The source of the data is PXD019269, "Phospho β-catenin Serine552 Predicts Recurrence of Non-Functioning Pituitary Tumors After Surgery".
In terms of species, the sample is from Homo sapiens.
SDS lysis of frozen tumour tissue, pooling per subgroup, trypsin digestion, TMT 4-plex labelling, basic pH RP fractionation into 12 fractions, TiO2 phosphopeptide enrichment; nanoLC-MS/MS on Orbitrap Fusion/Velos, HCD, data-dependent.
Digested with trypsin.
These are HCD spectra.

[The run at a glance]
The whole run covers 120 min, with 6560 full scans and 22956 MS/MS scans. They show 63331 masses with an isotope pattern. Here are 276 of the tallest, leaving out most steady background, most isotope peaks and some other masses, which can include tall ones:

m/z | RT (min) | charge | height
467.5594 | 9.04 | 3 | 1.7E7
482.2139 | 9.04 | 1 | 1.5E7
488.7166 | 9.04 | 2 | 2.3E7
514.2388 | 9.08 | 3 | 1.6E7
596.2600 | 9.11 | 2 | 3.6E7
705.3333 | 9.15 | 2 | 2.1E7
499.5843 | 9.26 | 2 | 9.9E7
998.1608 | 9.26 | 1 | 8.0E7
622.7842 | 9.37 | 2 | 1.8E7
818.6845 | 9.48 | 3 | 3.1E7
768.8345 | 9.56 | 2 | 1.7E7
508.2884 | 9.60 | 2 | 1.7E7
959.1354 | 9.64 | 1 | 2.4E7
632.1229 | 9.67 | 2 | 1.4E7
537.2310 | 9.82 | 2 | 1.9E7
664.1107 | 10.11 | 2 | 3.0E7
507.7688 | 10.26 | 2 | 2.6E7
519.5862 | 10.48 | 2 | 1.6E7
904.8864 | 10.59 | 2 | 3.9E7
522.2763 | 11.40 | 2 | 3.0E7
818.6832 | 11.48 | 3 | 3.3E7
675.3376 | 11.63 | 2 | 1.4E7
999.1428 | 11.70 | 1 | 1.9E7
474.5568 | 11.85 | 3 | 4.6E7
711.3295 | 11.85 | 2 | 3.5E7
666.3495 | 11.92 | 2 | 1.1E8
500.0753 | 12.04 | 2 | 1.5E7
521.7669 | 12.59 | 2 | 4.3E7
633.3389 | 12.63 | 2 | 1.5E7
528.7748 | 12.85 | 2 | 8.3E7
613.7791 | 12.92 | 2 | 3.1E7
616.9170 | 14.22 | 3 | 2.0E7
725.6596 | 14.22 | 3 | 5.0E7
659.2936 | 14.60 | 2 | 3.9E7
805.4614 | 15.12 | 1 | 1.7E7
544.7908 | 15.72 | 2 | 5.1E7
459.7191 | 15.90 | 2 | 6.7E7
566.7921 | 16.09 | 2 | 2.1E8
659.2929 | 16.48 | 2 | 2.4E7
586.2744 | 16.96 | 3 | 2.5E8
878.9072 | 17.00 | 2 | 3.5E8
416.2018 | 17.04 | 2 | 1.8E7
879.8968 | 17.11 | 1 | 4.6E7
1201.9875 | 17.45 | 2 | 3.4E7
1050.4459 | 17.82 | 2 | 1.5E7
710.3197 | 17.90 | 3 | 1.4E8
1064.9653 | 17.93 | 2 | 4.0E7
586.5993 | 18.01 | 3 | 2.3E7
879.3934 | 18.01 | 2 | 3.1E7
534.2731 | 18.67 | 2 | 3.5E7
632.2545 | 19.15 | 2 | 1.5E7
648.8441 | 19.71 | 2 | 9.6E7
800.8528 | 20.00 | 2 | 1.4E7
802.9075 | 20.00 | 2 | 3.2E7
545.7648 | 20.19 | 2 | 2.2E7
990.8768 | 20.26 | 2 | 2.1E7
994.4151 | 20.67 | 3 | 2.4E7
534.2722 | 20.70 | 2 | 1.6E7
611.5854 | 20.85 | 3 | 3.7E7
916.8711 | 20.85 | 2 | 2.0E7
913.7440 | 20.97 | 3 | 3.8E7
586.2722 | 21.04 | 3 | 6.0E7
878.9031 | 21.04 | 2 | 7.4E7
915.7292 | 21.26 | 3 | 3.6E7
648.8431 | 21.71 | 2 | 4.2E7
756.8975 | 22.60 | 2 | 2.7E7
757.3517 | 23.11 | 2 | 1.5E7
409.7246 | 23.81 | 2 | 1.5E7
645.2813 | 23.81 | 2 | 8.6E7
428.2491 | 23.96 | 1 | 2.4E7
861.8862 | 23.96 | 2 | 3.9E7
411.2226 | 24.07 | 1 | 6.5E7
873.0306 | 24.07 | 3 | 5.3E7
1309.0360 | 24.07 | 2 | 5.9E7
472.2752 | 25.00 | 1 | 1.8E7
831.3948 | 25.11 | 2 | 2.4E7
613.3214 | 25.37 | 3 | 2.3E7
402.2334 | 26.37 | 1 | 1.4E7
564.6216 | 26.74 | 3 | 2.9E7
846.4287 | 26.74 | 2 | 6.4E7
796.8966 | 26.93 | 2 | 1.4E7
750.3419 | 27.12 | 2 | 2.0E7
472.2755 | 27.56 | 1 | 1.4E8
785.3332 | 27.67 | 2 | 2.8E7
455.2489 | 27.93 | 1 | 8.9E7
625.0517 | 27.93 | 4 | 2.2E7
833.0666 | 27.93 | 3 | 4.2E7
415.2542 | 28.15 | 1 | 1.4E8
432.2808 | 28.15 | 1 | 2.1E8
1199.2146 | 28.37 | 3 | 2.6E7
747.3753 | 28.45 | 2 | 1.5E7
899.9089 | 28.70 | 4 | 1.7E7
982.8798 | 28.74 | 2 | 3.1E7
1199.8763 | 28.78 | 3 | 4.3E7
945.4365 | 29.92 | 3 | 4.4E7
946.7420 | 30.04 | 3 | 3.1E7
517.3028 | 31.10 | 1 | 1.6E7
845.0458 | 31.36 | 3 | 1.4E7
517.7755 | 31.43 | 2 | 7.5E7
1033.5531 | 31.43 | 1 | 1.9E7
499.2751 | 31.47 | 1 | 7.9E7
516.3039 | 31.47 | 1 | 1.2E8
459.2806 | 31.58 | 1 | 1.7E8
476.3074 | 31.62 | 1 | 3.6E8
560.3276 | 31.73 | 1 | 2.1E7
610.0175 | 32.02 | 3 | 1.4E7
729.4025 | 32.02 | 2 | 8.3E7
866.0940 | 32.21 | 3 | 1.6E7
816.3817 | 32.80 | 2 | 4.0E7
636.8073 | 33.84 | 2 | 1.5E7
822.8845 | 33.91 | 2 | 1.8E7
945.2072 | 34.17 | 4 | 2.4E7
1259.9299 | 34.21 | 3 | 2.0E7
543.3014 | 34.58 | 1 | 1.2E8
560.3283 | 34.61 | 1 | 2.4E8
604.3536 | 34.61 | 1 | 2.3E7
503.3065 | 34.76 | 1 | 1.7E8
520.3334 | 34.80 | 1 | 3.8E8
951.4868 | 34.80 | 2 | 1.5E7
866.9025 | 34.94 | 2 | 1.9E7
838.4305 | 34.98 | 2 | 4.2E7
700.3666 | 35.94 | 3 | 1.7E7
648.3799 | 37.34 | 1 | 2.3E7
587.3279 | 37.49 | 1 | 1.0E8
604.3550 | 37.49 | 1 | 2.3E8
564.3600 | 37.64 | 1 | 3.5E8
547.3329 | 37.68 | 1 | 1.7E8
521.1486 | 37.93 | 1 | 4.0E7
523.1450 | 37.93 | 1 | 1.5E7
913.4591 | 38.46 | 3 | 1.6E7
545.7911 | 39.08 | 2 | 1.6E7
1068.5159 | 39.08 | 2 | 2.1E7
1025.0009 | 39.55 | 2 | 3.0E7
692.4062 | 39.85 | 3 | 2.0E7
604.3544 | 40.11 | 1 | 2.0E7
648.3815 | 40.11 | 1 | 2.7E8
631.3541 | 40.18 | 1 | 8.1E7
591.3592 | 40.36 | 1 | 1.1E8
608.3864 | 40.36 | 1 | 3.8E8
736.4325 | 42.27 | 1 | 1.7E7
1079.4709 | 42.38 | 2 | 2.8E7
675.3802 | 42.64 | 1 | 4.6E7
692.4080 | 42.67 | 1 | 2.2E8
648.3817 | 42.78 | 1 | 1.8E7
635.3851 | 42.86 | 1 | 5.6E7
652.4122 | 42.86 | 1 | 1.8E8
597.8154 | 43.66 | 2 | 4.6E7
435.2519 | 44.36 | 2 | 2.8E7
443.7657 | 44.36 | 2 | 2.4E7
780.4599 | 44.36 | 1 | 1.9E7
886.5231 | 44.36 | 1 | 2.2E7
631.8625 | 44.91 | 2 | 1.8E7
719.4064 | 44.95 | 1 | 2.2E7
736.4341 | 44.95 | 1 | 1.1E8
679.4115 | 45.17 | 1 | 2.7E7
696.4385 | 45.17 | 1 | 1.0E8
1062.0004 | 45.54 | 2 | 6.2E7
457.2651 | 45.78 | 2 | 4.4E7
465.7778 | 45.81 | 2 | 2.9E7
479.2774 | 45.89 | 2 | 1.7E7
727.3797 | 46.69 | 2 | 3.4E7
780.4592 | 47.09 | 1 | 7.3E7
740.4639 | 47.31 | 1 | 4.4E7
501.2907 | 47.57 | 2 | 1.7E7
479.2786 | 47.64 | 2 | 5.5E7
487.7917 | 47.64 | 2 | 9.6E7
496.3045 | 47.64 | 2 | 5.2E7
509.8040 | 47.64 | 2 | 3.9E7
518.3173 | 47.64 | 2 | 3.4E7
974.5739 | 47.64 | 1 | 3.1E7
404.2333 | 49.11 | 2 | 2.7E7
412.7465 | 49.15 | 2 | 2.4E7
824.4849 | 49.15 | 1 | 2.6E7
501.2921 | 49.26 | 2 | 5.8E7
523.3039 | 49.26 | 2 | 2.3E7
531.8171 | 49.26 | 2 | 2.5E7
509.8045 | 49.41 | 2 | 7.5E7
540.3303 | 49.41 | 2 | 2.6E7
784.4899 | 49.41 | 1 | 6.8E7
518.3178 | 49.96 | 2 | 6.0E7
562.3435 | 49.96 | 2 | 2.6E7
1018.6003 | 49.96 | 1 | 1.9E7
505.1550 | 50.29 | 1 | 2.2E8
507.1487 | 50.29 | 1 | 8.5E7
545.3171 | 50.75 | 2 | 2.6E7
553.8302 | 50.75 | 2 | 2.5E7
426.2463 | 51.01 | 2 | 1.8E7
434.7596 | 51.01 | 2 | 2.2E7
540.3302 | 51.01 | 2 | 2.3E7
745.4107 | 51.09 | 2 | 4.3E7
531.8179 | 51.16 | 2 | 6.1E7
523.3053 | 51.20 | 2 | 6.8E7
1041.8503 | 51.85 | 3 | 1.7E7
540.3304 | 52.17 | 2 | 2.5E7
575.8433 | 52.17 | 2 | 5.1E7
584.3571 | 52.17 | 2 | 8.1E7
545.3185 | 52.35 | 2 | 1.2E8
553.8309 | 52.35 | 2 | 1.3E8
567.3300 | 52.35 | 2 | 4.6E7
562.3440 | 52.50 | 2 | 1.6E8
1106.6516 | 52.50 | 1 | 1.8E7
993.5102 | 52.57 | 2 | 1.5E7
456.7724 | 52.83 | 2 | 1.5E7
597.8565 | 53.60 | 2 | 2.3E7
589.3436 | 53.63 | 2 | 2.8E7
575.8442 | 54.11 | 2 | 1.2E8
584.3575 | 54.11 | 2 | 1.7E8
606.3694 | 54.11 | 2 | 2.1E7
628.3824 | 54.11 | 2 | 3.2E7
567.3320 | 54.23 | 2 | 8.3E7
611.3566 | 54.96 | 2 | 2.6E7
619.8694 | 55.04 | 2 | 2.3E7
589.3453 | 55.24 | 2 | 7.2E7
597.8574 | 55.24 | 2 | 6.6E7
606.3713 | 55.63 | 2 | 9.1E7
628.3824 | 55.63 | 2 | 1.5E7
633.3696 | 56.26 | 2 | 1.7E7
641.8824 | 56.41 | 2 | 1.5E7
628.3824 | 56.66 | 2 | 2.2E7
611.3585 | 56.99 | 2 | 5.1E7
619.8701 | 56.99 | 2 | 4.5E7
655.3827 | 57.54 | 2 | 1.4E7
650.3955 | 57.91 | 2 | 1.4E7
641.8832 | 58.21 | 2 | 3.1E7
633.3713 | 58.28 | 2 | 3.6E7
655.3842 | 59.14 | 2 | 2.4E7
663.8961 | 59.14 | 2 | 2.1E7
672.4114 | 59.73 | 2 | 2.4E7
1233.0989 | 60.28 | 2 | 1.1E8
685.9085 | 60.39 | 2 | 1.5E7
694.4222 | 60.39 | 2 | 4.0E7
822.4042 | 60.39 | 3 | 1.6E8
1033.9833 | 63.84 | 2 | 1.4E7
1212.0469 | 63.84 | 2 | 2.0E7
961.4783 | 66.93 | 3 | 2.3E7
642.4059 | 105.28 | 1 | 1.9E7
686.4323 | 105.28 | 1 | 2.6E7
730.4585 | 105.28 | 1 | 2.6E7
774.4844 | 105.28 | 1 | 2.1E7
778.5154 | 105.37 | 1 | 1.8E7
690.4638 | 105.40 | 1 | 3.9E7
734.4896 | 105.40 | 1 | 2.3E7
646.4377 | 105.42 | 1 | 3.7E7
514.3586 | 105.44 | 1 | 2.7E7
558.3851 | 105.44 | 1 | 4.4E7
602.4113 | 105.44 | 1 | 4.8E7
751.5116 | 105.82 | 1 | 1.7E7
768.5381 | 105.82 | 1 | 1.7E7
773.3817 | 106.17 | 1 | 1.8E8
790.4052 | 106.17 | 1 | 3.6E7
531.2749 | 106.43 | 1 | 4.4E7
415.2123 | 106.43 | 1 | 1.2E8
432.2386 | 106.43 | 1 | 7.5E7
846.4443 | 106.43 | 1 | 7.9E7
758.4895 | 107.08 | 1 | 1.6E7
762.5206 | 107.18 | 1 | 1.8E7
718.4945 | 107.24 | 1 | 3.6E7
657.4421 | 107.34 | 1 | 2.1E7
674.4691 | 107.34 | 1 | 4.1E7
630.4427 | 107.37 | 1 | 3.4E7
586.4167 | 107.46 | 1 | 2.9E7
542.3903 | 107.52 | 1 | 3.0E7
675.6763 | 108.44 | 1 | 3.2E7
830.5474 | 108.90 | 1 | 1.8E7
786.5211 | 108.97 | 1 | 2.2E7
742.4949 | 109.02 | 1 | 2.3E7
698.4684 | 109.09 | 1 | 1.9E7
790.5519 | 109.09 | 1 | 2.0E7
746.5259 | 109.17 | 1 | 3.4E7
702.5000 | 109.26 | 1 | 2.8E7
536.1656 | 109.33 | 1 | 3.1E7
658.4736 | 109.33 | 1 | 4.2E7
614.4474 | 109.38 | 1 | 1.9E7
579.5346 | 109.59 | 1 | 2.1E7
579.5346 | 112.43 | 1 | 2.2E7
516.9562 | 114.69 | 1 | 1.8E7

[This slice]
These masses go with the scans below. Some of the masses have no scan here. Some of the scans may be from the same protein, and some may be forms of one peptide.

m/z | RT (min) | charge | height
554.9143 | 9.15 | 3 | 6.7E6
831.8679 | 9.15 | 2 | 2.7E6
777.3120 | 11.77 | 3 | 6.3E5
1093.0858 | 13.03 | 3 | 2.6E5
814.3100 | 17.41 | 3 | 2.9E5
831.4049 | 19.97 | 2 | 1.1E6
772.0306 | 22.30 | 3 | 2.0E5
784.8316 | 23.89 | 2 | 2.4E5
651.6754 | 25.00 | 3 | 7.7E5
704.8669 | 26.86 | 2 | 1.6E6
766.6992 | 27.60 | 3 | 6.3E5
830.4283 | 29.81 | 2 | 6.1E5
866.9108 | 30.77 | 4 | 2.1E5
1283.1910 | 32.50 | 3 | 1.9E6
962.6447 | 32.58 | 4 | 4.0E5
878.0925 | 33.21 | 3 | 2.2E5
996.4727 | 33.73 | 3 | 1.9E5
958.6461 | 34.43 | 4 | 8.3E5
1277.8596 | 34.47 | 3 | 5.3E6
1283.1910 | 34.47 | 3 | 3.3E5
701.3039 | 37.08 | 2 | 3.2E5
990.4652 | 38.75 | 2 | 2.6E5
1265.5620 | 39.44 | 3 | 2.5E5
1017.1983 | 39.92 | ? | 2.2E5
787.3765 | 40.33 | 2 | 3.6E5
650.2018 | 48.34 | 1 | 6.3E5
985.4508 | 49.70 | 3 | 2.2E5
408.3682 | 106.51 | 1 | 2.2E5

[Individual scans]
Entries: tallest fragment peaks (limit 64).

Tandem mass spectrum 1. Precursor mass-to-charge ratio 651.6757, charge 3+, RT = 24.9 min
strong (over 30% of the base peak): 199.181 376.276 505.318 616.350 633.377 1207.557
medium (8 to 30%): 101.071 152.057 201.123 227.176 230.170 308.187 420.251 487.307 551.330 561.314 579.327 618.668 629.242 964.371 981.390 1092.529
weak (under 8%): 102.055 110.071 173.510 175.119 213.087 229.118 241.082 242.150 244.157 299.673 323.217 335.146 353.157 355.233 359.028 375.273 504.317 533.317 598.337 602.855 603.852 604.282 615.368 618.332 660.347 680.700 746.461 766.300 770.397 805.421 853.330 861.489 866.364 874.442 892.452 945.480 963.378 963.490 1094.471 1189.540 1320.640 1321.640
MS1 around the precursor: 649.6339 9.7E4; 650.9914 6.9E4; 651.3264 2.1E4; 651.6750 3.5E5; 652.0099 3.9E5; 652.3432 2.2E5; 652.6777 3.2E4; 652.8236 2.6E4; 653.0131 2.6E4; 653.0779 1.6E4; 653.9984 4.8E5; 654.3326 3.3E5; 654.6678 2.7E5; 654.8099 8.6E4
Proposed peptide: LIQSHPESAEDLQEK(tmt)
Posterior probability: 0.99
Other contenders: none in contention
Fragment matches:
y(1): 376.28
y(2): 505.32
y(3): 633.38
y(4): 746.46
y(5): 861.49
b(2): 227.18
b(3): 355.23
b(5): 579.33
b(7): 805.42
b(8): 892.45
b(9): 963.49
b(10): 1092.53
b(11): 1207.56
b(11)(2+): 604.28
b(12): 1320.64
y(2)-H2O: 487.31
y(2)-H2O(2+): 244.16
y(3)-H2O: 615.37
y(3)-NH3: 616.35
y(3)-H2O(2+): 308.19
b(5)-H2O: 561.31
b(8)-H2O: 874.44
b(9)-H2O: 945.48
b(11)-H2O: 1189.54
a(2): 199.18
a(5): 551.33
int DL-CO: 201.12
int DL: 229.12
int IQ: 242.15
int QSH-H2O: 335.15
int QSH: 353.16
int PESAED: 629.24
Q immonium: 101.07
E immonium: 102.06
H immonium: 110.07
intact tag: 230.17
b(12) iso1: 1321.64

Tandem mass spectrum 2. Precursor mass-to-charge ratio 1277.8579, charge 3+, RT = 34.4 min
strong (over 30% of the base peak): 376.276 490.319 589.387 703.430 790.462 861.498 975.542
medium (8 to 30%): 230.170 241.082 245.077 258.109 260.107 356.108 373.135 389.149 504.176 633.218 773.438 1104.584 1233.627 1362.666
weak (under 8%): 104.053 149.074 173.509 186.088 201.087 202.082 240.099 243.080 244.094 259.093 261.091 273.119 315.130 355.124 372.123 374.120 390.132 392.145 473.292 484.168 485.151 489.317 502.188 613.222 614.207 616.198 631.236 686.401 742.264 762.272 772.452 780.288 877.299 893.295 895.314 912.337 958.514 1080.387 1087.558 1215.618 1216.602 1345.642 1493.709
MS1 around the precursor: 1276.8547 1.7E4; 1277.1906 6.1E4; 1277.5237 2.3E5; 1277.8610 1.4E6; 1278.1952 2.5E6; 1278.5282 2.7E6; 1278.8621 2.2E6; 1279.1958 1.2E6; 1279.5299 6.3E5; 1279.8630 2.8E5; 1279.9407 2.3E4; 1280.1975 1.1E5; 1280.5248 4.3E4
Proposed peptide: MQEDEFDQGNQEQEDNSNAEMEEENASNVNK(tmt)
Posterior probability: 0.99
Other contenders: none in contention
Fragment matches:
y(1): 376.28
y(2): 490.32
y(3): 589.39
y(4): 703.43
y(5): 790.46
y(6): 861.50
y(7): 975.54
y(8): 1104.58
y(9): 1233.63
y(10): 1362.67
y(11): 1493.71
b(2): 260.11
b(3): 389.15
b(4): 504.18
b(5): 633.22
b(6): 780.29
b(7): 895.31
b(9): 1080.39
y(2)-NH3: 473.29
y(4)-NH3: 686.40
y(5)-H2O: 772.45
y(5)-NH3: 773.44
y(7)-NH3: 958.51
y(8)-NH3: 1087.56
y(9)-H2O: 1215.62
y(9)-NH3: 1216.60
y(10)-NH3: 1345.64
b(2)-NH3: 243.08
b(3)-NH3: 372.12
b(5)-NH3: 616.20
b(6)-H2O: 762.27
b(7)-H2O: 877.30
int QG: 186.09
int AE: 201.09
int NS: 202.08
int QE-H2O: 240.10
int EE-H2O: 241.08
int DQ: 244.09
int ED: 245.08
int QE: 258.11
int EE: 259.09
int EM: 261.09
int SNA: 273.12
int NAE: 315.13
int QED-H2O: 355.12
int EDE-H2O: 356.11
int QED: 373.14
int EDE: 374.12
int EME: 390.13
int DEF: 392.15
M immonium: 104.05
intact tag: 230.17

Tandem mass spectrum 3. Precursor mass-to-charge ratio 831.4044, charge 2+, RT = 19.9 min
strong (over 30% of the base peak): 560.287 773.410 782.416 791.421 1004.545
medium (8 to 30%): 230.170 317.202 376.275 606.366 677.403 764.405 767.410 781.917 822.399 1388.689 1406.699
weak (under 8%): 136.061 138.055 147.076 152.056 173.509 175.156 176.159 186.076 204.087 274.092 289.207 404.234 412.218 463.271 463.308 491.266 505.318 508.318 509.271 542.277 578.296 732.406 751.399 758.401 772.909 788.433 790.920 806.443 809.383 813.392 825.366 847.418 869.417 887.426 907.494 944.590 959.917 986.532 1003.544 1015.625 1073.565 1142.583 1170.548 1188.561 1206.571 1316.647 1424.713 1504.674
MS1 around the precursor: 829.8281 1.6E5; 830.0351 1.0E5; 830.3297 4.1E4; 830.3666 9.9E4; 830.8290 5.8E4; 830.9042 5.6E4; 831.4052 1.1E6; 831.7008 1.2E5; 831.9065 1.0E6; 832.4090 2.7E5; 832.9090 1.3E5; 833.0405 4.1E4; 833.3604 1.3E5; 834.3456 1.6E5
Proposed peptide: (tmt)-SSSS(ph)PTEATEK(tmt)
Posterior probability: 0.99
Other contenders: none in contention
Fragment matches:
y(1): 376.28
y(2): 505.32
y(3): 606.37
y(4): 677.40
y(5): 806.44
y(6): 907.49
y(7): 1004.55
b(1): 317.20
b(2): 404.23
b(3): 491.27
y(5)-H2O: 788.43
y(7)-H2O: 986.53
y(8)-H3PO4: 1073.57
b(4)-H3PO4: 560.29
b(7)-H3PO4: 887.43
b(10)-H3PO4: 1188.56
a(1): 289.21
a(3): 463.27
precursor-H3PO4(2+): 782.42
precursor-H2O(2+): 822.40
intact tag: 230.17

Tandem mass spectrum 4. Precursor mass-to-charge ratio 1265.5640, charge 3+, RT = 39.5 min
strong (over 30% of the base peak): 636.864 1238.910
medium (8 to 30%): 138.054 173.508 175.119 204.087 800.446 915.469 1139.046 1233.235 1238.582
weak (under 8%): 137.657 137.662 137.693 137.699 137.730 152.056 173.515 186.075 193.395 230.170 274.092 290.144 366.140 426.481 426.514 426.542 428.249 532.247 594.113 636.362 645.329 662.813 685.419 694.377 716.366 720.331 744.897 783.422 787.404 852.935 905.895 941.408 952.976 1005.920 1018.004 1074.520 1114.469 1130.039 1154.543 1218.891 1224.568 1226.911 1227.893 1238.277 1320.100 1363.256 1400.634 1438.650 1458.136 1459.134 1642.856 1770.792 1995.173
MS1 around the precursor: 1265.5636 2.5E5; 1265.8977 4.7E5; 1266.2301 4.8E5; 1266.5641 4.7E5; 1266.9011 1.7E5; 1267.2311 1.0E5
Proposed peptide: (tmt)-LRGEDDYNMDENEAES(ph)ETDK(tmt)QAALAGNDR
Posterior probability: 0.85
Other contenders: (tmt)-LRGEDDYNMDENEAESET(ph)DK(tmt)QAALAGNDR (0.10)
Same sequence; the site is what is uncertain.
Fragment matches (top candidate):
y(1): 175.12
y(2): 290.14
y(5): 532.25
y(6): 645.33
y(7): 716.37
y(8): 787.40
y(10)(2+): 636.86
y(11)(2+): 694.38
y(12)(2+): 744.90
b(4): 685.42
b(5): 800.45
b(6): 915.47
b(10): 1438.65
b(13)(2+): 905.90
b(14)(2+): 941.41
b(15)(2+): 1005.92
y(19)-H3PO4(2+): 1130.04
b(5)-NH3: 783.42
intact tag: 230.17

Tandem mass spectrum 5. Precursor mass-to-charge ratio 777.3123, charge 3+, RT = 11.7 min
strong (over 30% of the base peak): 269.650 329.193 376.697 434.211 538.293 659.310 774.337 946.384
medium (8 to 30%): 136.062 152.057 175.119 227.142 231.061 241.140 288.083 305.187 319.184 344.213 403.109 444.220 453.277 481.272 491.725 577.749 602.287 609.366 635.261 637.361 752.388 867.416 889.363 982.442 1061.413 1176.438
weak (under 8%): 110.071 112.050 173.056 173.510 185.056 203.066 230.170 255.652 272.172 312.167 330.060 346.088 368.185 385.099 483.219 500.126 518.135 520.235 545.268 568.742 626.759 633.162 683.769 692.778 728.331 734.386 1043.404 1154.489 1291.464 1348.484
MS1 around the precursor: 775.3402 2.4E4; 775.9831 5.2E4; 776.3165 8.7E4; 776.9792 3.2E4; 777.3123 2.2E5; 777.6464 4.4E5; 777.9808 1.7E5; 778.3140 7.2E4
Proposed peptide: (tmt)-NHGVDDDGDDDGDDGGTDGPR
Posterior probability: 0.99
Other contenders: none in contention
Fragment matches:
y(1): 175.12
y(2): 272.17
y(3): 329.19
y(4): 444.22
y(5): 545.27
y(6): 602.29
y(7): 659.31
y(8): 774.34
y(9): 889.36
y(10): 946.38
y(11): 1061.41
y(12): 1176.44
y(13): 1291.46
y(14): 1348.48
b(1): 344.21
b(2): 481.27
b(2)(2+): 241.14
b(3): 538.29
b(3)(2+): 269.65
b(4): 637.36
b(4)(2+): 319.18
b(5): 752.39
b(5)(2+): 376.70
b(6): 867.42
b(6)(2+): 434.21
b(7): 982.44
b(7)(2+): 491.73
b(8)(2+): 520.24
b(9): 1154.49
b(9)(2+): 577.75
b(10)(2+): 635.26
b(11)(2+): 692.78
y(3)-NH3: 312.17
y(11)-H2O: 1043.40
b(5)-NH3(2+): 368.19
b(9)-H2O(2+): 568.74
b(11)-H2O(2+): 683.77
a(2): 453.28
a(4): 609.37
int DG: 173.06
int DD-CO: 203.07
int DD: 231.06
int DDG: 288.08
int DDD: 346.09
int DDDG: 403.11
H immonium: 110.07
intact tag: 230.17

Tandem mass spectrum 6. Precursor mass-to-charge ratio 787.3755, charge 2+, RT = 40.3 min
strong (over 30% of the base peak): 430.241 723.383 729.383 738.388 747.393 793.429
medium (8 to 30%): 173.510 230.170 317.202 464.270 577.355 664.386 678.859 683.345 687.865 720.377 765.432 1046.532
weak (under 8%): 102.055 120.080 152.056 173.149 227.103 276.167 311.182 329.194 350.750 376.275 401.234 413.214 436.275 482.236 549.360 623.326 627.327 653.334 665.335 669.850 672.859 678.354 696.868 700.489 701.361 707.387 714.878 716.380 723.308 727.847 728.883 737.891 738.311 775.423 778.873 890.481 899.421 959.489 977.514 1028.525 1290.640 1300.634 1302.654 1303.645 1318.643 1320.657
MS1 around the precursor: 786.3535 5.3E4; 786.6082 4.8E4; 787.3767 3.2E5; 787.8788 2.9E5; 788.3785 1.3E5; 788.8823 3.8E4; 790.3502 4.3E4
Proposed peptide: (tmt)-SFLSEPSS(ph)PGRT
Posterior probability: 0.98
Other contenders: none in contention
Fragment matches:
y(2): 276.17
y(4): 430.24
b(1): 317.20
b(2): 464.27
b(3): 577.36
b(4): 664.39
b(5): 793.43
b(6): 890.48
b(7): 977.51
b(11)(2+): 727.85
y(1)-H2O: 102.06
y(4)-NH3: 413.21
y(7)-H3PO4: 683.35
y(9)-H3PO4: 899.42
b(5)-H2O: 775.42
b(8)-H3PO4: 1046.53
b(11)-H3PO4(2+): 678.86
a(2): 436.28
a(3): 549.36
a(5): 765.43
precursor-H3PO4(2+): 738.39
int EP: 227.10
int PGR: 311.18
F immonium: 120.08
intact tag: 230.17

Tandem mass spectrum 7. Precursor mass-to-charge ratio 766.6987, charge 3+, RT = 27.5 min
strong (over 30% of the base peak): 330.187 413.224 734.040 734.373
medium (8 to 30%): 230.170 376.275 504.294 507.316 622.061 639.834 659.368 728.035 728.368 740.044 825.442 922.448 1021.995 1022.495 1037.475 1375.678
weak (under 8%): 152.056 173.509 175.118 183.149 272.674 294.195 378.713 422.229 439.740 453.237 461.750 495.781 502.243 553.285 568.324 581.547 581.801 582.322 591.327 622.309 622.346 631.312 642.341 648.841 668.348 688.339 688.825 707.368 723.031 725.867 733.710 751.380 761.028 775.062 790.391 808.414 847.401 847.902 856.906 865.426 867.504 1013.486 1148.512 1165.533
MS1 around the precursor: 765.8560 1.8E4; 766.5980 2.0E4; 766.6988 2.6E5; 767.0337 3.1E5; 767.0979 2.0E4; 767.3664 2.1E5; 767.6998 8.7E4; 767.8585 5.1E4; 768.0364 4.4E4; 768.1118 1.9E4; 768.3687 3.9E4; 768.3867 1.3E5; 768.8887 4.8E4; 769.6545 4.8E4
Proposed peptide: (tmt)-ASRDPS(ph)PIQDGNEDMK(tmt)
Posterior probability: 0.99
Other contenders: none in contention
Fragment matches:
y(1): 376.28
y(2): 507.32
y(3): 622.35
y(4): 751.38
y(5): 865.43
y(6): 922.45
y(7): 1037.48
y(8): 1165.53
y(10): 1375.68
y(10)(2+): 688.34
b(3)(2+): 272.67
b(4): 659.37
b(4)(2+): 330.19
b(5)(2+): 378.71
b(9)(2+): 631.31
b(10)(2+): 688.83
y(8)-NH3: 1148.51
b(4)-NH3: 642.34
b(6)-H3PO4: 825.44
b(6)-H3PO4(2+): 413.22
b(7)-H3PO4(2+): 461.75
b(9)-H3PO4(2+): 582.32
b(9)-H2O(2+): 622.31
b(10)-H3PO4(2+): 639.83
b(11)-H3PO4(2+): 668.35
precursor-H3PO4(3+): 734.04
precursor-NH3(3+): 761.03
intact tag: 230.17
precursor-H3PO4(3+) iso1: 734.37

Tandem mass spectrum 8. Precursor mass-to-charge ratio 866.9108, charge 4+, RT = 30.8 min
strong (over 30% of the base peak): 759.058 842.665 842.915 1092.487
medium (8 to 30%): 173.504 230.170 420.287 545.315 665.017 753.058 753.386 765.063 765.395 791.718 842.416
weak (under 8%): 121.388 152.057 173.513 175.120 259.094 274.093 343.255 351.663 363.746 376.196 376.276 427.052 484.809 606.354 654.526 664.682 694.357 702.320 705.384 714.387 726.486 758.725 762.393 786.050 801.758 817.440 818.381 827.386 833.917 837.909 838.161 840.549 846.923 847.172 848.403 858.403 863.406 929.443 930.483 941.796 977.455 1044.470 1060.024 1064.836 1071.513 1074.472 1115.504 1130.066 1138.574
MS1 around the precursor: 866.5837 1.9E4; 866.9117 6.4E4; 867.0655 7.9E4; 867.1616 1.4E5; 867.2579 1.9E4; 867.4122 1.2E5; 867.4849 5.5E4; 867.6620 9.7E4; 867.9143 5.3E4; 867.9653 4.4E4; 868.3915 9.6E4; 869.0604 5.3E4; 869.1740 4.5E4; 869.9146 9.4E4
Proposed peptide: (tmt)-ISDSESEDPPRNQASDS(ph)ENEELPK(tmt)PR
Posterior probability: 0.55
Other contenders: (tmt)-ISDSESEDPPRNQAS(ph)DSENEELPK(tmt)PR (0.35)
Same sequence; the site is what is uncertain.
Fragment matches (top candidate):
y(1): 175.12
y(4): 726.49
y(4)(2+): 363.75
y(5)(2+): 420.29
y(6)(2+): 484.81
y(8)(2+): 606.35
y(18)(3+): 791.72
b(1): 343.26
b(3): 545.32
b(7): 977.46
b(8): 1092.49
b(13)(2+): 842.92
y(10)-H3PO4(2+): 705.38
b(8)-H2O: 1074.47
precursor-H3PO4(4+): 842.42
intact tag: 230.17
precursor-H3PO4(4+) iso1: 842.67

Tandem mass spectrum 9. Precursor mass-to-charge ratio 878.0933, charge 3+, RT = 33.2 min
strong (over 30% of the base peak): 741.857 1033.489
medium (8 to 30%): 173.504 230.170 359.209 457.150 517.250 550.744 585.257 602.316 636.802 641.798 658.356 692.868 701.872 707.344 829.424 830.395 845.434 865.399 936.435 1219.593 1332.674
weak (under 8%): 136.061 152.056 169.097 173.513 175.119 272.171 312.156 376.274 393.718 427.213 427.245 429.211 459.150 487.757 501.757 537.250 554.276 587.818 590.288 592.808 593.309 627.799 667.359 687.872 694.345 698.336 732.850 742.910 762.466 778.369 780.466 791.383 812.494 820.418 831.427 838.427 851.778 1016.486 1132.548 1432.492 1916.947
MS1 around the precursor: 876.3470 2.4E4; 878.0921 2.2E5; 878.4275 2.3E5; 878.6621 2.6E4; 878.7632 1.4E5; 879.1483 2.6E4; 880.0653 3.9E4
Proposed peptide: (tmt)-ETRTS(ph)SESIISVPASSTSGSPSR
Posterior probability: 0.60
Other contenders: (tmt)-ETRT(ph)SSESIISVPASSTSGSPSR (0.20); (tmt)-ET(ph)RTSSESIISVPASSTSGSPSR (0.15)
Same sequence; the site is what is uncertain.
Fragment matches (top candidate):
y(1): 175.12
y(6): 590.29
y(8): 778.37
y(9): 865.40
y(10): 936.44
y(11): 1033.49
y(11)(2+): 517.25
y(12): 1132.55
y(13): 1219.59
y(14): 1332.67
y(17)(2+): 831.43
b(1): 359.21
b(7)(2+): 550.74
b(10)(2+): 707.34
y(4)-NH3: 429.21
b(5)-H3PO4(2+): 393.72
b(7)-H3PO4(2+): 501.76
b(8)-H2O(2+): 585.26
b(9)-H2O(2+): 641.80
b(10)-H3PO4(2+): 658.36
b(10)-H2O(2+): 698.34
b(11)-H3PO4(2+): 701.87
b(11)-H2O(2+): 741.86
b(12)-H2O(2+): 791.38
precursor-H3PO4(3+): 845.43
int PA: 169.10
intact tag: 230.17

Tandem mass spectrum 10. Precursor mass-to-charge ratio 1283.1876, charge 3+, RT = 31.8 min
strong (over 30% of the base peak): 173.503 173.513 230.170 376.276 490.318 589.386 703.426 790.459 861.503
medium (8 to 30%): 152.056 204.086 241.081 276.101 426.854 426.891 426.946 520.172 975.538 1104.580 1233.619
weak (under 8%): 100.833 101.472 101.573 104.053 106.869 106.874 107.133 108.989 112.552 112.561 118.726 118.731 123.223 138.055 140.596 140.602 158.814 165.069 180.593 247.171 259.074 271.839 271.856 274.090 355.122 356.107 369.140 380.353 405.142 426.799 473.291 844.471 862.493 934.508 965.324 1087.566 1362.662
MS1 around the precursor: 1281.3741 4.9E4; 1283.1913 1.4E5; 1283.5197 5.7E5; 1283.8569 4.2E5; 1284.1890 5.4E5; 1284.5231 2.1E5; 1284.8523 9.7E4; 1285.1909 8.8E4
Against scan 2, this peptide measures about 15.99 Da heavier. The peaks in common include that scan's y(3), y(4), y(5), y(6), y(7), y(8), y(9) and y(10). Shifted by that mass: scan 2's b(2) to 276.10, b(3) to 405.14, b(4) to 520.17.
Proposed peptide: M(ox)QEDEFDQGNQEQEDNSNAEMEEENASNVNK(tmt)
Posterior probability: 0.90
Other contenders: none in contention
Fragment matches:
y(1): 376.28
y(2): 490.32
y(3): 589.39
y(4): 703.43
y(5): 790.46
y(6): 861.50
y(7): 975.54
y(8): 1104.58
y(9): 1233.62
y(10): 1362.66
b(2): 276.10
b(3): 405.14
b(4): 520.17
y(2)-NH3: 473.29
y(6)-NH3: 844.47
y(8)-NH3: 1087.57
b(2)-NH3: 259.07
M immonium: 104.05
intact tag: 230.17

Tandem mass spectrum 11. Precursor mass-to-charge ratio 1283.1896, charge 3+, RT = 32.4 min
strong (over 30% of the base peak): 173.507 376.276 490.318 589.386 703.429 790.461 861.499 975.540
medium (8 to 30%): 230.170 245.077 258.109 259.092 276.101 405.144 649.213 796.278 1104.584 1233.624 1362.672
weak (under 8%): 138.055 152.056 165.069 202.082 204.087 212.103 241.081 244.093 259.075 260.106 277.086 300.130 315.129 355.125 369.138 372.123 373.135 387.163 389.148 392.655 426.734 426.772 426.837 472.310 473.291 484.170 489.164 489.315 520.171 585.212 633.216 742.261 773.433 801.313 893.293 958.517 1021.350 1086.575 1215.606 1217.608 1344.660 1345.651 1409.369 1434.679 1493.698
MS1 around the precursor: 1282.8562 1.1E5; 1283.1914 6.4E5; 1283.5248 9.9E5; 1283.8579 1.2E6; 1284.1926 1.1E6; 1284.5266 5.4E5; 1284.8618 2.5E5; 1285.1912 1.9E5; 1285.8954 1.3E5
Same precursor as scan 10. Recurring here: that scan's y(3), y(4), y(5), y(6), y(7), y(8), y(9) and y(10).
Proposed peptide: M(ox)QEDEFDQGNQEQEDNSNAEMEEENASNVNK(tmt)
Posterior probability: 0.99
Other contenders: none in contention
Fragment matches:
y(1): 376.28
y(2): 490.32
y(3): 589.39
y(4): 703.43
y(5): 790.46
y(6): 861.50
y(7): 975.54
y(8): 1104.58
y(9): 1233.62
y(10): 1362.67
y(11): 1493.70
b(2): 276.10
b(3): 405.14
b(4): 520.17
b(5): 649.21
b(6): 796.28
y(2)-H2O: 472.31
y(2)-NH3: 473.29
y(5)-NH3: 773.43
y(7)-NH3: 958.52
y(8)-H2O: 1086.58
y(9)-H2O: 1215.61
y(10)-H2O: 1344.66
y(10)-NH3: 1345.65
b(2)-CH4SO: 212.10
b(2)-NH3: 259.08
b(5)-CH4SO: 585.21
b(7)-H2O: 893.29
b(8)-H2O: 1021.35
int NS: 202.08
int EE-H2O: 241.08
int DQ: 244.09
int ED: 245.08
int QE: 258.11
int EE: 259.09
int QGN: 300.13
int NAE: 315.13
int QED-H2O: 355.13
int QED: 373.14
int NSNA: 387.16
intact tag: 230.17

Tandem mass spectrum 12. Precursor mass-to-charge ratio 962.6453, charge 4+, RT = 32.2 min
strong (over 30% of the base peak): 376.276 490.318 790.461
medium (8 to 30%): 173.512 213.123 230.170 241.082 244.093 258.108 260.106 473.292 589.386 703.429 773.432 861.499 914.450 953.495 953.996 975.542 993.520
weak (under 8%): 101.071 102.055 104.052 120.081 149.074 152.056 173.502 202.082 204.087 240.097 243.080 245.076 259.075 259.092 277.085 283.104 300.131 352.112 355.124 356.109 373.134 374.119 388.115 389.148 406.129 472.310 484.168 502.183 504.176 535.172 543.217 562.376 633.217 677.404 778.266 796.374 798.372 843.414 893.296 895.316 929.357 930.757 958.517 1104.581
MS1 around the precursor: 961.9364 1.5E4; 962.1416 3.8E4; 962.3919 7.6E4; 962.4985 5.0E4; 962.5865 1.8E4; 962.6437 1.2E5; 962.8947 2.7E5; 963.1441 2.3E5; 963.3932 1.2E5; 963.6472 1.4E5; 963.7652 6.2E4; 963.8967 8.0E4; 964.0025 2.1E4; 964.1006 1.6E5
Same neutral mass as scan 11, at another charge and at about the same time. A modification may sit on another residue here, which would move the fragments between the two sites. The peaks in common include that scan's y(1), y(2), y(3), y(4), y(5), y(6), y(7) and y(8).
Proposed peptide: MQEDEFDQGNQEQEDNSNAEM(ox)EEENASNVNK(tmt)
Posterior probability: 0.90
Other contenders: none in contention
Fragment matches:
y(1): 376.28
y(2): 490.32
y(3): 589.39
y(4): 703.43
y(5): 790.46
y(6): 861.50
y(7): 975.54
y(8): 1104.58
b(2): 260.11
b(3): 389.15
b(4): 504.18
b(5): 633.22
b(7): 895.32
y(2)-H2O: 472.31
y(2)-NH3: 473.29
y(5)-NH3: 773.43
y(7)-NH3: 958.52
b(2)-NH3: 243.08
int NS: 202.08
int QE-H2O: 240.10
int EE-H2O: 241.08
int DQ: 244.09
int ED: 245.08
int QE: 258.11
int EM(ox)-H2O: 259.08
int EE: 259.09
int EM(ox): 277.09
int QGN: 300.13
int QED-H2O: 355.12
int EDE-H2O: 356.11
int QED: 373.13
int EDE: 374.12
int EM(ox)E-H2O: 388.12
int EM(ox)E: 406.13
int EM(ox)EE: 535.17
Q immonium: 101.07
E immonium: 102.06
M immonium: 104.05
F immonium: 120.08
intact tag: 230.17

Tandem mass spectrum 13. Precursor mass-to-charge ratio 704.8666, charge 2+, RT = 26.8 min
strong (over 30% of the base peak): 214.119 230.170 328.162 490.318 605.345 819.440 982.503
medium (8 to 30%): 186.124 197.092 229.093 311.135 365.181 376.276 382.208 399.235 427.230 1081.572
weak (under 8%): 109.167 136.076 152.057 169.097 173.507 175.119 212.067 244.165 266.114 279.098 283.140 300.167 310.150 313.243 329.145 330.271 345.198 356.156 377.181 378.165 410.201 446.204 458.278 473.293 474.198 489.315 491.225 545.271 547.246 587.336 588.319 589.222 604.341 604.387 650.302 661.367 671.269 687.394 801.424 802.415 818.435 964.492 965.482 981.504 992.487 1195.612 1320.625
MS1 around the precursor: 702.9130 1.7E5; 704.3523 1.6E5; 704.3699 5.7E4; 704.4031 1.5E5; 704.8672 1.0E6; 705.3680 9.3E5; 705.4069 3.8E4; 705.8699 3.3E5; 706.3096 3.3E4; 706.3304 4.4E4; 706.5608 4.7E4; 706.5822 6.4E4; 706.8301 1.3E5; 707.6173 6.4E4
Proposed peptide: VNNVYDVDNK(tmt)
Posterior probability: 0.99
Other contenders: none in contention
Fragment matches:
y(1): 376.28
y(2): 490.32
y(3): 605.35
y(5): 819.44
y(6): 982.50
y(7): 1081.57
y(8): 1195.61
b(2): 214.12
b(3): 328.16
b(4): 427.23
y(2)-NH3: 473.29
y(3)-H2O: 587.34
y(3)-NH3: 588.32
y(4)-NH3: 687.39
y(5)-H2O: 801.42
y(5)-NH3: 802.42
y(6)-H2O: 964.49
y(6)-NH3: 965.48
b(2)-NH3: 197.09
b(3)-H2O: 310.15
b(3)-NH3: 311.14
b(4)-NH3: 410.20
a(2): 186.12
a(3): 300.17
a(4): 399.24
int NN: 229.09
int YD: 279.10
int VDN: 329.15
int NVY: 377.18
int VYD: 378.17
int NNVY: 491.23
Y immonium: 136.08
intact tag: 230.17

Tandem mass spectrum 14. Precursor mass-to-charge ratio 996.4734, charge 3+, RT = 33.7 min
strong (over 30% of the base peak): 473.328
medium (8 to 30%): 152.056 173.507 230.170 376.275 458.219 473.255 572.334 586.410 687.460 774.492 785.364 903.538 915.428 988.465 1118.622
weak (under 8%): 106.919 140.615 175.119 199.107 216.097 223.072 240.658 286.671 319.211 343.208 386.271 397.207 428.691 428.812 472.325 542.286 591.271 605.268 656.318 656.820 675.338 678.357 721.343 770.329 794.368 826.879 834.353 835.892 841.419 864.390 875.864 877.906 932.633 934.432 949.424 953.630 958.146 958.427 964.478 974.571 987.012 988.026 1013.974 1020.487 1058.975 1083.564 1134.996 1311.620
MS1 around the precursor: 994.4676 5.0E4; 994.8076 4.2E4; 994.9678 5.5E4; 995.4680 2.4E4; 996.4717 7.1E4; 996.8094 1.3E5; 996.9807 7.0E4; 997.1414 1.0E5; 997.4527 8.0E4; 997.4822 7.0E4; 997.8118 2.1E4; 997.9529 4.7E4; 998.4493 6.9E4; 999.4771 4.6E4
Proposed peptide: (tmt)-RADNC(cam)S(ph)PVAEEETTGSAESTLPK(tmt)
Posterior probability: 0.99
Other contenders: none in contention
Fragment matches:
y(1): 376.28
y(2): 473.33
y(3): 586.41
y(4): 687.46
y(5): 774.49
y(6): 903.54
y(7): 974.57
y(9): 1118.62
b(1): 386.27
b(3): 572.33
b(3)(2+): 286.67
b(8)(2+): 605.27
b(12)(2+): 834.35
b(6)-H3PO4: 915.43
b(6)-H3PO4(2+): 458.22
b(10)-H3PO4: 1311.62
b(10)-H3PO4(2+): 656.32
b(12)-H3PO4(2+): 785.36
b(13)-H3PO4(2+): 835.89
b(13)-H2O(2+): 875.86
b(16)-H3PO4(2+): 958.43
int GSA: 216.10
int PVAE: 397.21
intact tag: 230.17
b(10)-H3PO4(2+) iso1: 656.82

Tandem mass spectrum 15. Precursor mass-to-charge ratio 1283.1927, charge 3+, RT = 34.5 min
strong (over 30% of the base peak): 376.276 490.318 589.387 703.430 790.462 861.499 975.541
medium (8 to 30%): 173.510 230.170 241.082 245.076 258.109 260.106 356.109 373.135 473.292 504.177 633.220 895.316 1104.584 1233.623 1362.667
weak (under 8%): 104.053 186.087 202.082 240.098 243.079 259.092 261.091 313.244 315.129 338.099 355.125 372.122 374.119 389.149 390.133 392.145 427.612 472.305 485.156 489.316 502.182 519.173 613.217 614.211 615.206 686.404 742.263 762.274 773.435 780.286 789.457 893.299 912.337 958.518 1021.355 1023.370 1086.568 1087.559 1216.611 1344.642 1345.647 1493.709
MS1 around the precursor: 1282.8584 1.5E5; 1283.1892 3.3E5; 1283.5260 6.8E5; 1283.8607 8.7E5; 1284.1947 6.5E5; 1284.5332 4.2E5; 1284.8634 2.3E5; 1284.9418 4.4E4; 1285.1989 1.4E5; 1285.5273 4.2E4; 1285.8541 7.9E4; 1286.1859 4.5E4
The same neutral mass as scan 12, at another charge, but 2 min later. The peaks in common include scan 12's y(1), y(2), y(3), y(4), y(5), y(6), y(7) and y(8).
Proposed peptide: MQEDEFDQGNQEQEDNSNAEM(ox)EEENASNVNK(tmt)
Posterior probability: 0.99
Other contenders: none in contention
Fragment matches:
y(1): 376.28
y(2): 490.32
y(3): 589.39
y(4): 703.43
y(5): 790.46
y(6): 861.50
y(7): 975.54
y(8): 1104.58
y(9): 1233.62
y(10): 1362.67
b(2): 260.11
b(3): 389.15
b(4): 504.18
b(5): 633.22
b(6): 780.29
b(7): 895.32
b(8): 1023.37
y(2)-H2O: 472.31
y(2)-NH3: 473.29
y(4)-NH3: 686.40
y(5)-NH3: 773.44
y(7)-NH3: 958.52
y(8)-H2O: 1086.57
y(8)-NH3: 1087.56
y(9)-NH3: 1216.61
y(10)-NH3: 1345.65
b(2)-NH3: 243.08
b(3)-NH3: 372.12
b(5)-H2O: 615.21
b(6)-H2O: 762.27
int QG: 186.09
int NS: 202.08
int QE-H2O: 240.10
int EE-H2O: 241.08
int ED: 245.08
int QE: 258.11
int EE: 259.09
int NAE: 315.13
int QED-H2O: 355.13
int EDE-H2O: 356.11
int QED: 373.14
int EDE: 374.12
int DEF: 392.15
M immonium: 104.05
intact tag: 230.17

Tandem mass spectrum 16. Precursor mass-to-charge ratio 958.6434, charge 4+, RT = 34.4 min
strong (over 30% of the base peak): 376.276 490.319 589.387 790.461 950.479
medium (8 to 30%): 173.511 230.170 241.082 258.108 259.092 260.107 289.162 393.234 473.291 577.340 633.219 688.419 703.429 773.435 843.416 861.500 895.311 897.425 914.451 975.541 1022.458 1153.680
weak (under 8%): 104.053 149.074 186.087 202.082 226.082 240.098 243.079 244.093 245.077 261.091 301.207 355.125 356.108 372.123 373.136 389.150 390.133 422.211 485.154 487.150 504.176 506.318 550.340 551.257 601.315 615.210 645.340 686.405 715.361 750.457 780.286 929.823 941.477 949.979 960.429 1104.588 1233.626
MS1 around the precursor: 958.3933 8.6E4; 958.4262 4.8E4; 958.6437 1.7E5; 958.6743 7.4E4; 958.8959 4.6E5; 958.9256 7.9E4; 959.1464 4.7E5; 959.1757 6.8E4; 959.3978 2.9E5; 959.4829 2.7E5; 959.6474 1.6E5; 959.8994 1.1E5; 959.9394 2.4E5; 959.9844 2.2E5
The same neutral mass as scan 2, in a different charge state and at about the same time. Recurring here: scan 2's y(2), y(3), y(4), y(5), y(6), y(7), y(8) and y(9).
Proposed peptide: MQEDEFDQGNQEQEDNSNAEMEEENASNVNK(tmt)
Posterior probability: 0.99
Other contenders: none in contention
Fragment matches:
y(1): 376.28
y(2): 490.32
y(3): 589.39
y(4): 703.43
y(5): 790.46
y(6): 861.50
y(7): 975.54
y(8): 1104.59
y(9): 1233.63
b(2): 260.11
b(3): 389.15
b(4): 504.18
b(5): 633.22
b(6): 780.29
b(7): 895.31
y(2)-NH3: 473.29
y(4)-NH3: 686.41
y(5)-NH3: 773.44
b(2)-NH3: 243.08
b(3)-NH3: 372.12
b(4)-NH3: 487.15
b(5)-H2O: 615.21
int QG: 186.09
int NS: 202.08
int QE-H2O: 240.10
int EE-H2O: 241.08
int DQ: 244.09
int ED: 245.08
int QE: 258.11
int EE: 259.09
int EM: 261.09
int QED-H2O: 355.13
int QED: 373.14
int EME: 390.13
M immonium: 104.05
intact tag: 230.17

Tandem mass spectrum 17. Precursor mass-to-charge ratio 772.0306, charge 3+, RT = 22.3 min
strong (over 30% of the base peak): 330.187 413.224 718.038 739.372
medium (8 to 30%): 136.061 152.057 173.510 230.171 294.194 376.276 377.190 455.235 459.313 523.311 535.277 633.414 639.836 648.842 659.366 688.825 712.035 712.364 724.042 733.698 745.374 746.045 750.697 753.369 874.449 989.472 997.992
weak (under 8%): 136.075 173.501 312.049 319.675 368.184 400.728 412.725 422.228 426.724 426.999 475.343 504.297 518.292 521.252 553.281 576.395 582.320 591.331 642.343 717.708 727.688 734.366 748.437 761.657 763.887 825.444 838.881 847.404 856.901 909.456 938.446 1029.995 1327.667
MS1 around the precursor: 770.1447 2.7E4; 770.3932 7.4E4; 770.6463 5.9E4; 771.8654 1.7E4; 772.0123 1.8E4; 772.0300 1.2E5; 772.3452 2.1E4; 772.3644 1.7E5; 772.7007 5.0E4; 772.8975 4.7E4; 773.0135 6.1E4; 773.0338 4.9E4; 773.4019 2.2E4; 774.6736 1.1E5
Against scan 7, the neutral mass is about 16.00 Da heavier. Recurring here: that scan's b(4), b(4)(2+), b(10)(2+) and y(1). Shifted by that mass: that scan's y(2) to 523.31, y(6) to 938.45.
Proposed peptide: (tmt)-ASRDPS(ph)PIQDGNEDM(ox)K(tmt)
Posterior probability: 0.99
Other contenders: none in contention
Fragment matches:
y(1): 376.28
y(2): 523.31
y(3)(2+): 319.68
y(6): 938.45
b(4): 659.37
b(4)(2+): 330.19
b(10)(2+): 688.83
b(13)(2+): 838.88
y(2)-CH4SO: 459.31
y(6)-CH4SO: 874.45
y(7)-CH4SO: 989.47
y(10)-CH4SO: 1327.67
b(4)-NH3: 642.34
b(6)-H3PO4: 825.44
b(6)-H3PO4(2+): 413.22
b(8)-H3PO4(2+): 518.29
b(9)-H3PO4(2+): 582.32
b(10)-H3PO4(2+): 639.84
b(14)-H3PO4(2+): 847.40
precursor-H3PO4(3+): 739.37
precursor-CH4SO(3+): 750.70
intact tag: 230.17

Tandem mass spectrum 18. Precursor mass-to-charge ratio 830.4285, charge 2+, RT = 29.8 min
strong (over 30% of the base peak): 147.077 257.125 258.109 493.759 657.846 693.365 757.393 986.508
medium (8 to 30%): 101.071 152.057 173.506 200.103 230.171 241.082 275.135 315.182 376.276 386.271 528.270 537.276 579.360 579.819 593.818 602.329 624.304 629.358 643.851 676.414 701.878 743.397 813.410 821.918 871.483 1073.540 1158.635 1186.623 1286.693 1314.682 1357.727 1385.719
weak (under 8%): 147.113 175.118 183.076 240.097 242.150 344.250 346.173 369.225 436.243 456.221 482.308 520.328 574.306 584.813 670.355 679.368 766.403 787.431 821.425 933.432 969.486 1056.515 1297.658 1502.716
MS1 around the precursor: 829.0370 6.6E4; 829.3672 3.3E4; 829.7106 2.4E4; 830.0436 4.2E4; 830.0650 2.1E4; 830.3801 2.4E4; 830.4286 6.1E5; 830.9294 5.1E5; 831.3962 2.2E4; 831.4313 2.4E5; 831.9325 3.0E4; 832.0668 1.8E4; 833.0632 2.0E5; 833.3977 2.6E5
Proposed peptide: (tmt)-RQDLEDSLQAQQ
Posterior probability: 0.99
Other contenders: none in contention
Fragment matches:
y(1): 147.08
y(2): 275.14
y(3): 346.17
b(1): 386.27
b(3): 629.36
b(5): 871.48
b(6): 986.51
b(6)(2+): 493.76
b(7): 1073.54
b(7)(2+): 537.28
b(8): 1186.62
b(8)(2+): 593.82
b(9): 1314.68
b(9)(2+): 657.85
b(10): 1385.72
b(10)(2+): 693.37
b(11)(2+): 757.39
y(2)-H2O: 257.13
y(2)-NH3: 258.11
y(4)-H2O: 456.22
b(6)-NH3: 969.49
b(7)-NH3: 1056.52
b(7)-H2O(2+): 528.27
b(8)-H2O(2+): 584.81
b(9)-NH3: 1297.66
a(8): 1158.64
a(9): 1286.69
a(10): 1357.73
precursor-H2O(2+): 821.43
precursor-NH3(2+): 821.92
int QA: 200.10
int LQ: 242.15
Q immonium: 101.07
intact tag: 230.17

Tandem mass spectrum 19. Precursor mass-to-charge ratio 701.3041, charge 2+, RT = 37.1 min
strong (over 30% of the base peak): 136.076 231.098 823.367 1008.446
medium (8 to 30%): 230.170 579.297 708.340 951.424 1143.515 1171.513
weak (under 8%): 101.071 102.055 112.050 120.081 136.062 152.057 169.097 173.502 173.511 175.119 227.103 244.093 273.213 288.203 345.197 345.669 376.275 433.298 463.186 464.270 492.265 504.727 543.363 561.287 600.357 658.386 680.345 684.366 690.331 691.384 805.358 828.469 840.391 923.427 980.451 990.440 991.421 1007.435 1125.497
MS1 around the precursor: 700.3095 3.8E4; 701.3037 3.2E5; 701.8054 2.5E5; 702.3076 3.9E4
Proposed peptide: (tmt)-DFSEDQGYPD
Posterior probability: 0.99
Other contenders: none in contention
Fragment matches:
y(2): 231.10
b(1): 345.20
b(2): 492.27
b(3): 579.30
b(4): 708.34
b(5): 823.37
b(6): 951.42
b(7): 1008.45
b(8): 1171.51
b(3)-H2O: 561.29
b(4)-H2O: 690.33
b(5)-H2O: 805.36
b(7)-H2O: 990.44
b(7)-NH3: 991.42
a(2): 464.27
a(4): 680.35
a(6): 923.43
a(7): 980.45
a(8): 1143.52
int DQ: 244.09
Q immonium: 101.07
E immonium: 102.06
F immonium: 120.08
Y immonium: 136.08
intact tag: 230.17

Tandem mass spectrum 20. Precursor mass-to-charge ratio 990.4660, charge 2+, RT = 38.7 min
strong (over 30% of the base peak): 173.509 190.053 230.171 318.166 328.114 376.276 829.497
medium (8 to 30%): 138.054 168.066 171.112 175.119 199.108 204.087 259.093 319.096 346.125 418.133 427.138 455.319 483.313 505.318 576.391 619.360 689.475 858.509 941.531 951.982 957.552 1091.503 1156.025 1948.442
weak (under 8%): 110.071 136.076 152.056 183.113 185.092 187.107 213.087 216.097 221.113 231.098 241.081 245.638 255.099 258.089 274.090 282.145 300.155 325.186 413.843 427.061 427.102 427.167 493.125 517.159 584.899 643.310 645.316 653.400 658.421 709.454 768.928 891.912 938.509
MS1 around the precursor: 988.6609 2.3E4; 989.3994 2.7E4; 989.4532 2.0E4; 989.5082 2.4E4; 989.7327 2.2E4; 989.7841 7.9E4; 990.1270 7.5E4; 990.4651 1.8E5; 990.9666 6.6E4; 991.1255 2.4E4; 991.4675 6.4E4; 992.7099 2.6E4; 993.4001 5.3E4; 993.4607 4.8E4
Proposed peptide: (ac)-M(ox)EESVNQM(ox)QPLNEK(tmt)
Posterior probability: 0.99
Other contenders: none in contention
Fragment matches:
y(1): 376.28
y(2): 505.32
y(3): 619.36
y(5): 829.50
y(6): 957.55
b(1): 190.05
b(2): 319.10
b(2)-CH4SO: 255.10
b(4)-H2O: 517.16
int PLN: 325.19
int EES-H2O: 328.11
int EES: 346.13
intact tag: 230.17

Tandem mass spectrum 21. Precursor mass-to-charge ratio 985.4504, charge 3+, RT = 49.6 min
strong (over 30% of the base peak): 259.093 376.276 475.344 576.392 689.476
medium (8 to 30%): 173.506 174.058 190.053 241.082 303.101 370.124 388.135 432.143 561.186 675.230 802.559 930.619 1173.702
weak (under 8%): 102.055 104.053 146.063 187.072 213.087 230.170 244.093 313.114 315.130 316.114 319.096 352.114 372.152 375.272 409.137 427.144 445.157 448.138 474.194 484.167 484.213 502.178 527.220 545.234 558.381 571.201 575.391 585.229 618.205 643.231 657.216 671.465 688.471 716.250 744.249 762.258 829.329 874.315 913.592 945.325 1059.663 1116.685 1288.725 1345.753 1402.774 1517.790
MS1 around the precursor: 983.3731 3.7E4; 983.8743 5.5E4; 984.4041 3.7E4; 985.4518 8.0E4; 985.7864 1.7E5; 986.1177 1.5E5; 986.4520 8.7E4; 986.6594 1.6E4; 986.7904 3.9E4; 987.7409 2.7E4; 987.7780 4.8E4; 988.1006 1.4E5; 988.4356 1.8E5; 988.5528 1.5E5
Proposed peptide: (ac)-M(ox)EEEGGSSGGAAGTSADGGDGGEQLLTVK(tmt)
Posterior probability: 0.99
Other contenders: none in contention
Fragment matches:
y(1): 376.28
y(2): 475.34
y(3): 576.39
y(4): 689.48
y(5): 802.56
y(6): 930.62
y(7): 1059.66
y(8): 1116.69
y(9): 1173.70
y(10): 1288.73
y(11): 1345.75
y(12): 1402.77
y(13): 1517.79
b(1): 190.05
b(2): 319.10
b(3): 448.14
y(3)-H2O: 558.38
y(4)-H2O: 671.47
y(6)-NH3: 913.59
int EG: 187.07
int EE-H2O: 241.08
int EGG: 244.09
int EE: 259.09
int GEQ: 315.13
int EEG: 316.11
int EEE-H2O: 370.12
int GGEQ: 372.15
int EEE: 388.14
int EEEG: 445.16
E immonium: 102.06
M immonium: 104.05
intact tag: 230.17

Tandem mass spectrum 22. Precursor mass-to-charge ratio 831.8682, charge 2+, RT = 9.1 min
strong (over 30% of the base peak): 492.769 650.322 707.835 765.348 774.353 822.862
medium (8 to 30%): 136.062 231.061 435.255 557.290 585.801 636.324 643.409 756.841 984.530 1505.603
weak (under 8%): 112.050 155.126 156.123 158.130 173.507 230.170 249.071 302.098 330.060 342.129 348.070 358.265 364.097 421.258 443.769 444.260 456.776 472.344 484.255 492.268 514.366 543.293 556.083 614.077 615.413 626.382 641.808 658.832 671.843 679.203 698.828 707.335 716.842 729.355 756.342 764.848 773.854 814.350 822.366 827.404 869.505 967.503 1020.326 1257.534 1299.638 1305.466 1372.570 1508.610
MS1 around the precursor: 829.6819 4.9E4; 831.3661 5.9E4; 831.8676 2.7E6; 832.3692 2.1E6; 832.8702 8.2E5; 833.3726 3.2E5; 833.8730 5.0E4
Proposed peptide: (tmt)-KREPEDEGEDDD
Posterior probability: 0.98
Other contenders: none in contention
Fragment matches:
y(2): 249.07
y(3): 364.10
y(6): 679.20
y(9): 1020.33
y(11): 1305.47
b(1): 358.27
b(2): 514.37
b(3): 643.41
b(5): 869.51
b(6): 984.53
b(6)(2+): 492.77
b(7)(2+): 557.29
b(8)(2+): 585.80
b(9): 1299.64
b(9)(2+): 650.32
b(10)(2+): 707.84
b(11)(2+): 765.35
y(2)-H2O: 231.06
b(3)-NH3: 626.38
b(6)-NH3: 967.50
b(6)-NH3(2+): 484.26
b(9)-NH3(2+): 641.81
b(10)-H2O(2+): 698.83
b(11)-H2O(2+): 756.34
b(11)-NH3(2+): 756.84
a(3): 615.41
precursor-H2O(2+): 822.86
int DEG: 302.10
int PED: 342.13
intact tag: 230.17

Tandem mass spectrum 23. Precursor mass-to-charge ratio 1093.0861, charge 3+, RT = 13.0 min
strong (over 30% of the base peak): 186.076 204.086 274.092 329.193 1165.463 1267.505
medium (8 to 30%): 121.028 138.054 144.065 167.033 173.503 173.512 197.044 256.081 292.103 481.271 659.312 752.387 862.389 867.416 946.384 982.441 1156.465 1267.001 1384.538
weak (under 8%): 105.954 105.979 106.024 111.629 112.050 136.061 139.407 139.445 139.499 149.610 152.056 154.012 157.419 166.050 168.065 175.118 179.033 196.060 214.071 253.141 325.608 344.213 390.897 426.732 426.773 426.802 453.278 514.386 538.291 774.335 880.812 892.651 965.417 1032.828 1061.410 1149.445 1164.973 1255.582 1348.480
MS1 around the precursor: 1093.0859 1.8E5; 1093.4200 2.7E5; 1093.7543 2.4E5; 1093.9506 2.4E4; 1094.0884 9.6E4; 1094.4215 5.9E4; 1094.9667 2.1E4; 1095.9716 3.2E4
Proposed peptide: (tmt)-NHGVDDDGDDDGDDGGT(O-HexNAc1Hex1NeuAc2)DGPR
Posterior probability: 0.90
Other contenders: none in contention
Fragment matches:
y(1): 175.12
y(3): 329.19
y(7): 659.31
y(8): 774.34
y(10): 946.38
y(11): 1061.41
y(14): 1348.48
b(1): 344.21
b(2): 481.27
b(3): 538.29
b(5): 752.39
b(6): 867.42
b(7): 982.44
b(11): 1384.54
b(7)-NH3: 965.42
a(2): 453.28
HexNAc fragment: 138.05
HexNAc fragment: 144.07
HexNAc-2H2O: 168.07
HexNAc-H2O: 186.08
HexNAc: 204.09
NeuAc-H2O: 274.09
NeuAc: 292.10
Y0(2+): 1165.46
Y1(2+): 1267.00
Y1(2+) iso1: 1267.51

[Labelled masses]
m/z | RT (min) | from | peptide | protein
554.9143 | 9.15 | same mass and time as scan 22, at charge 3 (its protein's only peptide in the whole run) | (tmt)-KREPEDEGEDDD | ANP32A (rests on one peptide)
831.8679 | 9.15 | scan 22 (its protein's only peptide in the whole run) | (tmt)-KREPEDEGEDDD | ANP32A (rests on one peptide)
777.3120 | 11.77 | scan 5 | (tmt)-NHGVDDDGDDDGDDGGTDGPR | SPARCL1
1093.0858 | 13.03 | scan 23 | (tmt)-NHGVDDDGDDDGDDGGT(O-HexNAc1Hex1NeuAc2)DGPR | SPARCL1
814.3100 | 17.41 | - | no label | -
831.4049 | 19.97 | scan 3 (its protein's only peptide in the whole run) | (tmt)-SSSS(ph)PTEATEK(tmt) | MRC2 (rests on one peptide)
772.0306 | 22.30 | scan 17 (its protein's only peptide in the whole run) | (tmt)-ASRDPS(ph)PIQDGNEDM(ox)K(tmt) | CAMK4 (rests on one peptide)
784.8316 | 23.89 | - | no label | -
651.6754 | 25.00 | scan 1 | LIQSHPESAEDLQEK(tmt) | SPTAN1
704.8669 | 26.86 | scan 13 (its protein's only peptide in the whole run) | VNNVYDVDNK(tmt) | NEMF (rests on one peptide)
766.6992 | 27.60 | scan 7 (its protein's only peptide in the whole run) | (tmt)-ASRDPS(ph)PIQDGNEDMK(tmt) | CAMK4 (rests on one peptide)
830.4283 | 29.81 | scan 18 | (tmt)-RQDLEDSLQAQQ | SPTAN1
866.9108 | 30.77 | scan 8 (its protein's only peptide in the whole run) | (tmt)-ISDSESEDPPRNQASDS(ph)ENEELPK(tmt)PR (site uncertain) | IWS1 (rests on one peptide)
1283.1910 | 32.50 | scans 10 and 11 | M(ox)QEDEFDQGNQEQEDNSNAEMEEENASNVNK(tmt) | SPARCL1
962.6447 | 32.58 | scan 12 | MQEDEFDQGNQEQEDNSNAEM(ox)EEENASNVNK(tmt) | SPARCL1
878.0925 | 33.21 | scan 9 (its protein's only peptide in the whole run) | (tmt)-ETRTS(ph)SESIISVPASSTSGSPSR (site uncertain) | ABLIM2 (rests on one peptide)
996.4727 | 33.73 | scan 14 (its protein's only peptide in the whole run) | (tmt)-RADNC(cam)S(ph)PVAEEETTGSAESTLPK(tmt) | TANC1 (rests on one peptide)
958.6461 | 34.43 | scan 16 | MQEDEFDQGNQEQEDNSNAEMEEENASNVNK(tmt) | SPARCL1
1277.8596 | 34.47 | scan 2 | MQEDEFDQGNQEQEDNSNAEMEEENASNVNK(tmt) | SPARCL1
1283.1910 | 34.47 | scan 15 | MQEDEFDQGNQEQEDNSNAEM(ox)EEENASNVNK(tmt) | SPARCL1
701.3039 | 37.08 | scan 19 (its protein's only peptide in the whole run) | (tmt)-DFSEDQGYPD | SCG5 (rests on one peptide)
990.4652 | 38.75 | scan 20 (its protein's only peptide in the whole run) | (ac)-M(ox)EESVNQM(ox)QPLNEK(tmt) | RO60 (rests on one peptide)
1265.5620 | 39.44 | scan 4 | (tmt)-LRGEDDYNMDENEAES(ph)ETDK(tmt)QAALAGNDR (site uncertain) | GOLM1
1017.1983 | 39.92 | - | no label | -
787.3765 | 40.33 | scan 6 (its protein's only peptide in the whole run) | (tmt)-SFLSEPSS(ph)PGRT | VIRMA (rests on one peptide)
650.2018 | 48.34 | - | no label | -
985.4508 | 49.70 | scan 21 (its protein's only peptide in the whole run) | (ac)-M(ox)EEEGGSSGGAAGTSADGGDGGEQLLTVK(tmt) | RPS6KA5 (rests on one peptide)
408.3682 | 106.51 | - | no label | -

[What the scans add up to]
- Scans 1 and 18: 2 peptides of Spectrin alpha chain, non-erythrocytic 1 (SPTAN1, Q13813). These scans cover residues 883-894 and 1299-1313 of its 2472 residues.
- Scans 2, 5, 10, 11, 12, 15, 16 and 23: 2 peptides of SPARC-like protein 1 (SPARCL1, Q14515). These scans cover residues 256-286 and 334-354 of its 664 residues.